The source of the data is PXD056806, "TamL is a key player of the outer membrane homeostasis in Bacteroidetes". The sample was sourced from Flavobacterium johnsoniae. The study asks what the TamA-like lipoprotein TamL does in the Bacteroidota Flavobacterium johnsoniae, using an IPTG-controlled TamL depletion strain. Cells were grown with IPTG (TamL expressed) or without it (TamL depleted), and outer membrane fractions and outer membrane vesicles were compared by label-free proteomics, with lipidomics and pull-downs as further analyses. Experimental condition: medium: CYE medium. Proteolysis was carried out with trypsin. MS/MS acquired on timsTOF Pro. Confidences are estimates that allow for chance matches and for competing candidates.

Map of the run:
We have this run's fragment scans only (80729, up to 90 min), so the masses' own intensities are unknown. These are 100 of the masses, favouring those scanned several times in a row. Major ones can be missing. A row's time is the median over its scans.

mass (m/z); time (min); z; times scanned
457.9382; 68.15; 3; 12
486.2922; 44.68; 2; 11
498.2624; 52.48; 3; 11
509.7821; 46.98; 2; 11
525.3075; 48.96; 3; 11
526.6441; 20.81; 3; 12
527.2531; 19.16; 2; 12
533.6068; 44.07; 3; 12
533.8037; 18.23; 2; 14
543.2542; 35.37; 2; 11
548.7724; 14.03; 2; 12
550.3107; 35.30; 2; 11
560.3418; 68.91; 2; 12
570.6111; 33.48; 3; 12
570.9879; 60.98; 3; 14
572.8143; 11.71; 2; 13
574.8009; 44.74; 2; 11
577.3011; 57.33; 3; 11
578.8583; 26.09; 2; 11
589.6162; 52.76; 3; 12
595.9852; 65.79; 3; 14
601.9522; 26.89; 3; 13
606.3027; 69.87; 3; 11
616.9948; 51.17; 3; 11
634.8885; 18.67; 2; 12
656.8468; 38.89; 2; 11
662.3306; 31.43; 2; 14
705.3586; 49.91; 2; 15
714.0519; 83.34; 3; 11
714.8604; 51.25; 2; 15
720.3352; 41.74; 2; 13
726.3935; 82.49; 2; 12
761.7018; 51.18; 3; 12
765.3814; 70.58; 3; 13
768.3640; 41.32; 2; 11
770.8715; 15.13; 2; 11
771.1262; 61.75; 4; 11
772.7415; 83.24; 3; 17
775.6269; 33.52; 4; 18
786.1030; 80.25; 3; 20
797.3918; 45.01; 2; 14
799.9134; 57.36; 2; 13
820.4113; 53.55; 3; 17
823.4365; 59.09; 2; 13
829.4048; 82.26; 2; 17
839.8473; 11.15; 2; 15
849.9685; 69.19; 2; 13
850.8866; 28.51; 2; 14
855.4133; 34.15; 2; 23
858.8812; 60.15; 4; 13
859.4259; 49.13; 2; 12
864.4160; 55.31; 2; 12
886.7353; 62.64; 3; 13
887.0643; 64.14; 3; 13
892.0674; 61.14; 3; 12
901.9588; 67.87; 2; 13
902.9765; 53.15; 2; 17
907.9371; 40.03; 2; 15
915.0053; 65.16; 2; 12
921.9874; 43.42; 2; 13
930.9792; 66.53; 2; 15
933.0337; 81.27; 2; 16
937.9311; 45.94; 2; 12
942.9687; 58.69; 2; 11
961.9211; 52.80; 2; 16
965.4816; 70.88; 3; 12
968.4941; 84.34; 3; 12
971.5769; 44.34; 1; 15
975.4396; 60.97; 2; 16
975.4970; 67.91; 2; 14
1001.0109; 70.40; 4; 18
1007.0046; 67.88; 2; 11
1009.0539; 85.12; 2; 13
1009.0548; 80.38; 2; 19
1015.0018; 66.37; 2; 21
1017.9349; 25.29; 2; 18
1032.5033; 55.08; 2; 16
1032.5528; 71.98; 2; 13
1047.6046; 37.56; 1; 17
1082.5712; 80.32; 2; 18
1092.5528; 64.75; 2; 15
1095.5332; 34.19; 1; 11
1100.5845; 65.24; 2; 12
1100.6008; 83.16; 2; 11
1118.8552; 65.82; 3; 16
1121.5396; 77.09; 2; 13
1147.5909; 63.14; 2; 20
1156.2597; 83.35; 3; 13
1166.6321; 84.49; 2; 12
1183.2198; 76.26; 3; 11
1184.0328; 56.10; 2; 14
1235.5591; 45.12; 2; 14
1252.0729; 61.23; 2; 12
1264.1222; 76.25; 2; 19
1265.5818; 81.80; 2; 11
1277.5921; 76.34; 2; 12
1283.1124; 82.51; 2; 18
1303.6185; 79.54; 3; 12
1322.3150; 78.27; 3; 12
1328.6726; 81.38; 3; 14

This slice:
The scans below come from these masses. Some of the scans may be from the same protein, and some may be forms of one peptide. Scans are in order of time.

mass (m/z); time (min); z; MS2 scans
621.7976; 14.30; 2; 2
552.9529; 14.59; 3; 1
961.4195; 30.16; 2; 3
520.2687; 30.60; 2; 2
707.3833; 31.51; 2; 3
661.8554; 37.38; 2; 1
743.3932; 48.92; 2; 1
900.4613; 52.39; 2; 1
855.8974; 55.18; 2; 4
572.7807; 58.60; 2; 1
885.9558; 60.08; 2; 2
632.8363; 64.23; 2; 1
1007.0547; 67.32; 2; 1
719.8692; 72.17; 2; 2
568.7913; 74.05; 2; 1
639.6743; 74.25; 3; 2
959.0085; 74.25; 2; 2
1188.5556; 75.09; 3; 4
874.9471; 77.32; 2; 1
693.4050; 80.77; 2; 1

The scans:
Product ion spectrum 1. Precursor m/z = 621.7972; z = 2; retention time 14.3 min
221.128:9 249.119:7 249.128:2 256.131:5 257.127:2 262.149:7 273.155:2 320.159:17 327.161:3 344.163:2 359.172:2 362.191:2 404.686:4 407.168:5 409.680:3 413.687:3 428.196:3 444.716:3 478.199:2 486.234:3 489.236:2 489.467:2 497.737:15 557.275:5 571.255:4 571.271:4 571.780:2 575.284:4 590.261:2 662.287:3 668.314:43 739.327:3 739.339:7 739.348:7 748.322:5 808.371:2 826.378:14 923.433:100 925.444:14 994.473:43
Peptide: no peptide assigned

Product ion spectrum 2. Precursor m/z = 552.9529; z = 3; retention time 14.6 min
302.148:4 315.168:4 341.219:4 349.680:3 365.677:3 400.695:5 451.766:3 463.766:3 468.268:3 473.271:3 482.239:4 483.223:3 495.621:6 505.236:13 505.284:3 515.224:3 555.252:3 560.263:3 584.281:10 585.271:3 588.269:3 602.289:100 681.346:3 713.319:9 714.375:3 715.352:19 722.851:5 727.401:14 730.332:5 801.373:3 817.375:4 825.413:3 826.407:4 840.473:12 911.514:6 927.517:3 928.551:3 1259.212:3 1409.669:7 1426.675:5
Peptide: LVQKEEISQPSENR (0.99)
Source protein: Hypothetical lipoprotein (Fjoh_1066, A5FL25)
What each peak is: b_3 341.219, y_6++ 365.677, y_12+++ 482.239, y_4 505.236, y_5-H2O 584.281, y_5-NH3 585.271, y_5 602.289, y_6-NH3 713.319, y_12++ 722.851, b_6 727.401, y_7 817.375, b_7 840.473, b_8 927.517, y_12-H2O 1426.675

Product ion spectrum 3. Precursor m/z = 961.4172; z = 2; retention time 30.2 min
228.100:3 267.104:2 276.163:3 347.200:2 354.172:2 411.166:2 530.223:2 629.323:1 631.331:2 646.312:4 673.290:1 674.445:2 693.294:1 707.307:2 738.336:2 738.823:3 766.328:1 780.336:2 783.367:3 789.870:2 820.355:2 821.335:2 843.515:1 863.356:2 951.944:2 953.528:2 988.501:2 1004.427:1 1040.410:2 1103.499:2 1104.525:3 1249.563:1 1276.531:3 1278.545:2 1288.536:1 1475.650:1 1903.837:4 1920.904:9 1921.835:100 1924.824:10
Peptide: SGGSGTPEFMSTHPSDATR (0.90)
Source protein: Hypothetical lipoprotein, peptidase family M48, Ste24p (Fjoh_2747, A5FGA1)
What each peak is: y_2 276.163, y_3 347.200, y_6 646.312, b_8 673.290, y_13++ 738.336, y_14-NH3++ 780.336, y_7 783.367, b_9 820.355, y_11 1249.563, b_13 1276.531, y_13 1475.650, prec 1921.835

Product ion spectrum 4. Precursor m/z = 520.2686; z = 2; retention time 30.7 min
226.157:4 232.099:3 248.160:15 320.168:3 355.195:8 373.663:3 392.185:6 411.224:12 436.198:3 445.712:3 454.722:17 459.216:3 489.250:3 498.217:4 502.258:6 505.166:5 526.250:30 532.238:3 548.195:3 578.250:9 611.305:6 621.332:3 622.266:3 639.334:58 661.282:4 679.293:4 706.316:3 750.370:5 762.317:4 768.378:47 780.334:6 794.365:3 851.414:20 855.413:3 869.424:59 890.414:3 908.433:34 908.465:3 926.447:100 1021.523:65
Peptide: LGTELDYTK (0.99)
Source protein: Hypothetical lipoprotein (Fjoh_1066, A5FL25)
What each peak is: y_2 248.160, y_5++ 320.168, y_3 411.224, y_8-H2O++ 454.722, y_4 526.250, b_6-H2O 611.305, y_5 639.334, y_6-H2O 750.370, y_6 768.378, y_7-H2O 851.414, y_7 869.424, y_8-H2O 908.433, y_8 926.447

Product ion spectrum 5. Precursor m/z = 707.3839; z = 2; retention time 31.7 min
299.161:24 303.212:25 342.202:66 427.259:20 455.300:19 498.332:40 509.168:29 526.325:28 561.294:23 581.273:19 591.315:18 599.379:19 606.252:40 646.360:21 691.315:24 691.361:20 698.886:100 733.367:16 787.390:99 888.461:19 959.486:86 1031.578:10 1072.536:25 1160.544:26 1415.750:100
Peptide: IEVLATPEEERK (0.99)
Source protein: LemA family protein (Fjoh_2124, A5FI19)
What each peak is: y_2 303.212, b_3 342.202, b_5 526.325, y_4 561.294, y_6 787.390, y_8 959.486

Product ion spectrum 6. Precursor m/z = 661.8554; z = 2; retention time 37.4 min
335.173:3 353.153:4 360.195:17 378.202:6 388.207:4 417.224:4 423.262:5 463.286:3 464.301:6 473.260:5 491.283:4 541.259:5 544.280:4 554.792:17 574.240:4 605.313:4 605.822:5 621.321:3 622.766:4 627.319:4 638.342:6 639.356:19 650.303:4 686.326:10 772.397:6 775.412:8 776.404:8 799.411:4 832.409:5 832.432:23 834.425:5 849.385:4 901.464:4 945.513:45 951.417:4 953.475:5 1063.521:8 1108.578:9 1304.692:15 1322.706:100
Peptide: LTYLGHSQYLK (0.99)
Source protein: Hypothetical lipoprotein, peptidase family M48, Ste24p (Fjoh_2747, A5FGA1)
What each peak is: internal HSQ 353.153, b_3-H2O 360.195, b_3 378.202, y_6++ 388.207, y_3 423.262, y_8++ 473.260, b_4 491.283, y_9++ 554.792, y_10++ 605.313, y_5-NH3 621.321, y_5 638.342, b_7 772.397, y_6 775.412, y_7 832.432, y_8 945.513, b_9 1063.521, y_9 1108.578, prec 1322.706

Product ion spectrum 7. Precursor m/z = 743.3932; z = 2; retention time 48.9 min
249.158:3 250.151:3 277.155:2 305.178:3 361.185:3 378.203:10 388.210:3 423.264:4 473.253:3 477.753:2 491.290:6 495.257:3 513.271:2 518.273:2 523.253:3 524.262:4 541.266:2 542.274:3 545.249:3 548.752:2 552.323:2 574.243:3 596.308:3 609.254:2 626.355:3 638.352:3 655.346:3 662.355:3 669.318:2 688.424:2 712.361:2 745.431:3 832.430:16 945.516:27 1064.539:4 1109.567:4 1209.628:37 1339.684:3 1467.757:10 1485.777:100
Against scan 6, the neutral mass is about 163.08 Da heavier. Recurring here: that scan's y_3, y_5, y_6++, y_7 and y_8. Moved by the same mass: scan 6's b_3 to 541.266 (b_4 here).
Peptide: YLTYLGHSQYLK (0.99)
Source protein: Hypothetical lipoprotein, peptidase family M48, Ste24p (Fjoh_2747, A5FGA1)
What each peak is: a_2 249.158, b_2 277.155, b_3 378.203, y_6++ 388.210, y_3 423.264, internal LTYL 491.290, a_4 513.271, b_4-H2O 523.253, b_4 541.266, y_10-H2O++ 596.308, y_5 638.352, y_7 832.430, y_8 945.516, y_10 1209.628, prec 1485.777

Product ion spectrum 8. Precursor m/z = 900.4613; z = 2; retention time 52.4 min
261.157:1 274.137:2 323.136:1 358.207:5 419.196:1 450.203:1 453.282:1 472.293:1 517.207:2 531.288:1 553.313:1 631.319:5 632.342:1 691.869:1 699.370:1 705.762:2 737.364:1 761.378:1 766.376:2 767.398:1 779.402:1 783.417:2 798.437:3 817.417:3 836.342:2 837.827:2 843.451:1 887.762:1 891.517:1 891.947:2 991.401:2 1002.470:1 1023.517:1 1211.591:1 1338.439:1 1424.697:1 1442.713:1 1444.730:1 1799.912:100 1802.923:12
Peptide: LVDNKEVNAWC[+57.0215]LPGGK (0.90)
Source protein: Hypothetical lipoprotein, peptidase family M48, Ste24p (Fjoh_2747, A5FGA1)
What each peak is: y_3 261.157, y_4 358.207, y_6 631.319, b_6 699.370, b_13-H2O++ 761.378, b_7 798.437, y_7 817.417, prec-NH3++ 891.947, y_9 1002.470, b_12-H2O 1424.697, b_12 1442.713, prec 1799.912

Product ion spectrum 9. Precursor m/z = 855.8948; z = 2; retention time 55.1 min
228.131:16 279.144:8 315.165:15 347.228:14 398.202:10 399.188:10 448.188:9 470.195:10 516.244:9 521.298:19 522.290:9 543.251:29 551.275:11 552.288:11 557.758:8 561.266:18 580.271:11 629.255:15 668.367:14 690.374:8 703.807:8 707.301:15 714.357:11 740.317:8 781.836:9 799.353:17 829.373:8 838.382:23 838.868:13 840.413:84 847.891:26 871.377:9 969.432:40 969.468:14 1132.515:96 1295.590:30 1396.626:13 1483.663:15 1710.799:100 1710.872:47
Peptide: INSTYYEGDFSSLSK (0.99)
Source protein: Hypothetical lipoprotein (Fjoh_1066, A5FL25)
What each peak is: b_2 228.131, b_3 315.165, y_3 347.228, b_4-H2O 398.202, b_4-NH3 399.188, y_5 521.298, y_10-H2O++ 557.758, b_5-H2O 561.266, y_6 668.367, y_14++ 799.353, y_8 840.413, b_7 871.377, y_9 969.468, y_10 1132.515, y_11 1295.590, y_12 1396.626, y_13 1483.663

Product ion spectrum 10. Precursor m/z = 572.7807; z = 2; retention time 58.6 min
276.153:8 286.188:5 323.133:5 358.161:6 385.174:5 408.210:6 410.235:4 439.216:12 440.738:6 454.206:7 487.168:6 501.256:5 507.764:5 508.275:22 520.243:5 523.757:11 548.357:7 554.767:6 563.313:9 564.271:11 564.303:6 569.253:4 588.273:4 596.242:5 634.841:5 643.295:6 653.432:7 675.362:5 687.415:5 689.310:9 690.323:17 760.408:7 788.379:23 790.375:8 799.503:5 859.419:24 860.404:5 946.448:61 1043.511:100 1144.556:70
Peptide: TPSAVSYYEK (0.99)
Source protein: Hypothetical lipoprotein (Fjoh_1066, A5FL25)
What each peak is: y_2 276.153, y_3 439.216, prec-NH3++ 564.271, y_5 689.310, y_6 788.379, y_7 859.419, y_8 946.448, y_9 1043.511

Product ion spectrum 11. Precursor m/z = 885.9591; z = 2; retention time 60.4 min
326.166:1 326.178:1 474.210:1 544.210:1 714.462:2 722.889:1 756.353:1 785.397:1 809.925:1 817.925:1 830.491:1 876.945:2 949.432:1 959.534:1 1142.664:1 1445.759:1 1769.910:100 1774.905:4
Peptide: HYENKLDFSTLYIK (0.60) or something else (0.40)
Source protein: Hypothetical lipoprotein (Fjoh_1066, A5FL25), if the peptide is right
What each peak is: b_4 544.210, b_12++ 756.353, b_6 785.397, prec-H2O++ 876.945

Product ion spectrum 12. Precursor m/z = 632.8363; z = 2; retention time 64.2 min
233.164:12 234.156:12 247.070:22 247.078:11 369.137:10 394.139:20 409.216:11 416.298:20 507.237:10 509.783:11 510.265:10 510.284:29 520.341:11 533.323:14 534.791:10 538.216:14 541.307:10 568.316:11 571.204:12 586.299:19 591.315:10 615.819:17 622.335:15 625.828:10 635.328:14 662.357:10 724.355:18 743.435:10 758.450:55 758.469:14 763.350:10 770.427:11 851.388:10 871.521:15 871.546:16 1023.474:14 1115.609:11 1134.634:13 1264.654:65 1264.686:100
Peptide: MDFINIDLRK (0.90)
Source protein: Release factor glutamine methyltransferase (prmC, A5F9R7)
What each peak is: b_2 247.078, b_3 394.139, y_3 416.298, b_4 507.237, y_6 758.450, y_7 871.546, y_9-H2O 1115.609, prec 1264.686

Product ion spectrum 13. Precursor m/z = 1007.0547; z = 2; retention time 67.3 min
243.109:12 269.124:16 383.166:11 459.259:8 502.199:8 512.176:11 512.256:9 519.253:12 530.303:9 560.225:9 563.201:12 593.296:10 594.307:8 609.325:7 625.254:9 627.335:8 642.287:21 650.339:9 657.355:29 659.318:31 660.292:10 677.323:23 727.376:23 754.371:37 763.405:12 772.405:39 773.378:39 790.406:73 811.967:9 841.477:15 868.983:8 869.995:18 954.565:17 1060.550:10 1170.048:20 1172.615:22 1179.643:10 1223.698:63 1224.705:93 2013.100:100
Peptide: IYNQGTIPTAIAIN[+0.9840]AVQPK (0.35) or IYNQGTIPTAIAINAVQ[+0.9840]PK (0.30) or something else (0.35)
Source protein: Hypothetical lipoprotein (Fjoh_1066, A5FL25), if the peptide is right
What each peak is, assuming the first: internal NQ 243.109, b_4 519.253, y_6 657.355, b_6-H2O 659.318, b_6-NH3 660.292, b_6 677.323, b_7-H2O 772.405, b_7-NH3 773.378, b_7 790.406, y_16++ 811.967, y_8 841.477, y_17++ 868.983, y_9 954.565, b_11 1172.615, y_12 1223.698, y_12 iso1 1224.705, prec 2013.100

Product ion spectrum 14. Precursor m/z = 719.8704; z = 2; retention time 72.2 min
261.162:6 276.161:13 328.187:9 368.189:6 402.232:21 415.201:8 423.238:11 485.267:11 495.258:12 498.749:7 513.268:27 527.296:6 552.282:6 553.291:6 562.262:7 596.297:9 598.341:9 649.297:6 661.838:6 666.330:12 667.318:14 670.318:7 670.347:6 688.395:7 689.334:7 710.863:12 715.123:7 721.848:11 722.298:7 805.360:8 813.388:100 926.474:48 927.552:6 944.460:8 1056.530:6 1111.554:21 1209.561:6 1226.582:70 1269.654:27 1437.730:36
Peptide: VLDGQIFNEFTR (0.99)
Source protein: Na+/H+ antiporter (Fjoh_4062, A5FCK8)
What each peak is: internal IF 261.162, y_2 276.161, b_3 328.187, y_3 423.238, b_5-H2O 495.258, b_5 513.268, y_4 552.282, y_5-NH3 649.297, y_5 666.330, y_11++ 670.347, prec-H2O++ 710.863, y_6 813.388, y_7 926.474, y_9 1111.554, y_10-NH3 1209.561, y_10 1226.582

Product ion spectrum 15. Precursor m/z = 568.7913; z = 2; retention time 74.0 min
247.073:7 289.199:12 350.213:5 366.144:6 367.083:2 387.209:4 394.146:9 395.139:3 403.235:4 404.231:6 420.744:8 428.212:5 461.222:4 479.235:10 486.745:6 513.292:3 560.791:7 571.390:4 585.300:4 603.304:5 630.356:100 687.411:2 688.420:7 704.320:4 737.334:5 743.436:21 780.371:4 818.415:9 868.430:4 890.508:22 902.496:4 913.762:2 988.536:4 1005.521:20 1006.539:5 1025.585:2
Against scan 12, this peptide measures about 128.09 Da lighter. The peaks in common include that scan's b_2 and b_3. Shifted by that mass: scan 12's y_6 to 630.356 (y_5 here).
Peptide: MDFINIDLR (0.99)
Source protein: Release factor glutamine methyltransferase (prmC, A5F9R7)
What each peak is: b_2 247.073, a_3 366.144, b_3 394.146, y_3 403.235, y_5 630.356, y_6 743.436, y_7 890.508, y_8 1005.521

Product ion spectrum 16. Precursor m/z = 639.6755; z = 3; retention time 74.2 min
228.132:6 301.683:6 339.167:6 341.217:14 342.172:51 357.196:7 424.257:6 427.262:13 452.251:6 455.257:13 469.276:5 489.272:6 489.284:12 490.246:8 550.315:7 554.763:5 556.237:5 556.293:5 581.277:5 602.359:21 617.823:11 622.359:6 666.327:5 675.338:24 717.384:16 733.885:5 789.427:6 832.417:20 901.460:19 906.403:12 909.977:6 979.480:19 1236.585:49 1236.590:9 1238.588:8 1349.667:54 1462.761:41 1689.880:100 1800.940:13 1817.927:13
Peptide: VQNLLIGEAFDDLREGK (0.99)
Source protein: Hypothetical lipoprotein (Fjoh_1066, A5FL25)
What each peak is: b_2 228.132, y_5++ 301.683, internal NLL 341.217, b_3 342.172, a_4 427.262, b_4 455.257, internal QNLL 469.276, y_4 489.272, y_8++ 490.246, y_10-H2O++ 581.277, y_5 602.359, y_12-H2O++ 666.327, y_12++ 675.338, y_6 717.384, y_7 832.417, y_8 979.480, y_11 1236.585, y_12 1349.667, y_13 1462.761, y_15 1689.880, y_16-NH3 1800.940, y_16 1817.927

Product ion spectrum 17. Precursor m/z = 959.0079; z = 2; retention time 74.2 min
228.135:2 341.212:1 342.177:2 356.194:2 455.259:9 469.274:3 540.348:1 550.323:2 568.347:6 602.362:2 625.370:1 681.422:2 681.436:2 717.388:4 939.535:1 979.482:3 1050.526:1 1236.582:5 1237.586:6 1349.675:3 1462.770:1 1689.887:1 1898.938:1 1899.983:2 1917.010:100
The same neutral mass as scan 16, at another charge and at about the same time. Shared peaks include that scan's b_4, y_5, y_6, y_8, y_11, y_12, y_13 and y_15.
Peptide: VQNLLIGEAFDDLREGK (0.99)
Source protein: Hypothetical lipoprotein (Fjoh_1066, A5FL25)
What each peak is: b_2 228.135, b_3 342.177, internal QNL 356.194, b_4 455.259, internal QNLL 469.274, a_5 540.348, b_5 568.347, y_5 602.362, b_6 681.436, y_6 717.388, y_8 979.482, y_9 1050.526, y_11 1236.582, y_11 iso1 1237.586, y_12 1349.675, y_13 1462.770, y_15 1689.887, prec 1917.010

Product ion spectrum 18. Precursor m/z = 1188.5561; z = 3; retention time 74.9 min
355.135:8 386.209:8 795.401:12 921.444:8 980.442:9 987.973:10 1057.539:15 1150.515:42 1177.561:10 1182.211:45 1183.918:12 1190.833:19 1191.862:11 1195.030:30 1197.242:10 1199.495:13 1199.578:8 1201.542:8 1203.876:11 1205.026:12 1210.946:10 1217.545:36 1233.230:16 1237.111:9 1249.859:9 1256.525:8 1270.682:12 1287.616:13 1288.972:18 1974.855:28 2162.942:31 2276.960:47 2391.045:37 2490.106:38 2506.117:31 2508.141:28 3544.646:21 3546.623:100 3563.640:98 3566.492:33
Peptide: no reliable match

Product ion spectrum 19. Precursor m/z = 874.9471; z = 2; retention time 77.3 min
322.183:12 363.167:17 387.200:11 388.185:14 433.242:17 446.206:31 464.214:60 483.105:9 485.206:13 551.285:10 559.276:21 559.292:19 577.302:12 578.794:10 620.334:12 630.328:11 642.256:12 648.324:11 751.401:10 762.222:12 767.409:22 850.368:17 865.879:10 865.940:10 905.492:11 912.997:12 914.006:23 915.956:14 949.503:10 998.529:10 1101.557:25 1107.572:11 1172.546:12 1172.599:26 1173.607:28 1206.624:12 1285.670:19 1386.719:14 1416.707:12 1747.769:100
Peptide: NTFTIAPNDWDTILK (0.90)
Source protein: Microbial-type PARG catalytic domain-containing protein (Fjoh_0754, A5FLY2)
What each peak is: b_3 363.167, internal FTIA 433.242, b_4-H2O 446.206, b_4 464.214, y_9++ 551.285, b_5-H2O 559.292, b_5 577.302, b_6-H2O 630.328, b_6 648.324, y_13++ 767.409, prec-H2O++ 865.940, y_9 1101.557, y_10 1172.599, y_10 iso1 1173.607, y_11 1285.670, y_12 1386.719

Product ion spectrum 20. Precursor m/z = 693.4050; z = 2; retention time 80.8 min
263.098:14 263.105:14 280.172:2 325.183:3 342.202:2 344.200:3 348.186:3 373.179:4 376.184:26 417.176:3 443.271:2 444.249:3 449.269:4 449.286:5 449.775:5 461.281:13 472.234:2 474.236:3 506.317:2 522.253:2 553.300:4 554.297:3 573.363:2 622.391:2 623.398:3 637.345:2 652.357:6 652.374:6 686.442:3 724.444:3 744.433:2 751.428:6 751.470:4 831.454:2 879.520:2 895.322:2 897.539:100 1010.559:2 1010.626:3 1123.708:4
Peptide: FDLIPNLVEVVK (0.90)
Source protein: LemA family protein (Fjoh_2124, A5FI19)
What each peak is: b_2 263.105, internal DLI 342.202, a_3 348.186, b_3 376.184, y_8++ 449.269, internal PNLVE 553.300, y_5 573.363, y_6 686.442, y_8-H2O 879.520, y_8 897.539, y_9 1010.626, y_10 1123.708

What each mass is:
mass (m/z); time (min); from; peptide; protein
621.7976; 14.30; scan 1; not assigned; -
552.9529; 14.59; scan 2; LVQKEEISQPSENR; Hypothetical lipoprotein (A5FL25)
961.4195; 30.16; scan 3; SGGSGTPEFMSTHPSDATR; Hypothetical lipoprotein, peptidase family M48, Ste24p (A5FGA1)
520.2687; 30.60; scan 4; LGTELDYTK; Hypothetical lipoprotein (A5FL25)
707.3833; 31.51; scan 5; IEVLATPEEERK; LemA family protein (A5FI19)
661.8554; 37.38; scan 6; LTYLGHSQYLK; Hypothetical lipoprotein, peptidase family M48, Ste24p (A5FGA1)
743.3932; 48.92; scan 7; YLTYLGHSQYLK; Hypothetical lipoprotein, peptidase family M48, Ste24p (A5FGA1)
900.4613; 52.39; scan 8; LVDNKEVNAWC[+57.0215]LPGGK; Hypothetical lipoprotein, peptidase family M48, Ste24p (A5FGA1)
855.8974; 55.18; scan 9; INSTYYEGDFSSLSK; Hypothetical lipoprotein (A5FL25)
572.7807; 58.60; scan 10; TPSAVSYYEK; Hypothetical lipoprotein (A5FL25)
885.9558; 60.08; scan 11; HYENKLDFSTLYIK (uncertain); Hypothetical lipoprotein (A5FL25), if the peptide is right
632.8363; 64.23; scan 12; MDFINIDLRK; prmC
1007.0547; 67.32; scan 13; IYNQGTIPTAIAIN[+0.9840]AVQPK (only a guess); Hypothetical lipoprotein (A5FL25), if the peptide is right
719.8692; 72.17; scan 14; VLDGQIFNEFTR; Na+/H+ antiporter (A5FCK8)
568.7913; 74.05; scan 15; MDFINIDLR; prmC
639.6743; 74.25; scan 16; VQNLLIGEAFDDLREGK; Hypothetical lipoprotein (A5FL25)
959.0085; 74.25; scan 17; VQNLLIGEAFDDLREGK; Hypothetical lipoprotein (A5FL25)
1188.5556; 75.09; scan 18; not assigned; -
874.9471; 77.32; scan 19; NTFTIAPNDWDTILK; Microbial-type PARG catalytic domain-containing protein (A5FLY2)
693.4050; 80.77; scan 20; FDLIPNLVEVVK; LemA family protein (A5FI19)

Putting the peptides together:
- Scans 2, 4, 9, 10, 16 and 17: 5 peptides of Hypothetical lipoprotein (Fjoh_1066, A5FL25). These scans cover residues 100-124, 126-151 and 183-196 of its 259 residues. Scans 11 and 13 may belong here too.
- Scans 3, 6, 7 and 8: 4 peptides of Hypothetical lipoprotein, peptidase family M48, Ste24p (Fjoh_2747, A5FGA1). These scans cover residues 77-88, 96-111 and 229-247 of its 269 residues.
- Scans 5 and 20: 2 peptides of LemA family protein (Fjoh_2124, A5FI19). These scans cover residues 44-55 and 164-175 of its 185 residues.
- Scans 12 and 15: 2 peptides of Release factor glutamine methyltransferase (prmC, A5F9R7). These scans cover residues 262-271 of its 284 residues.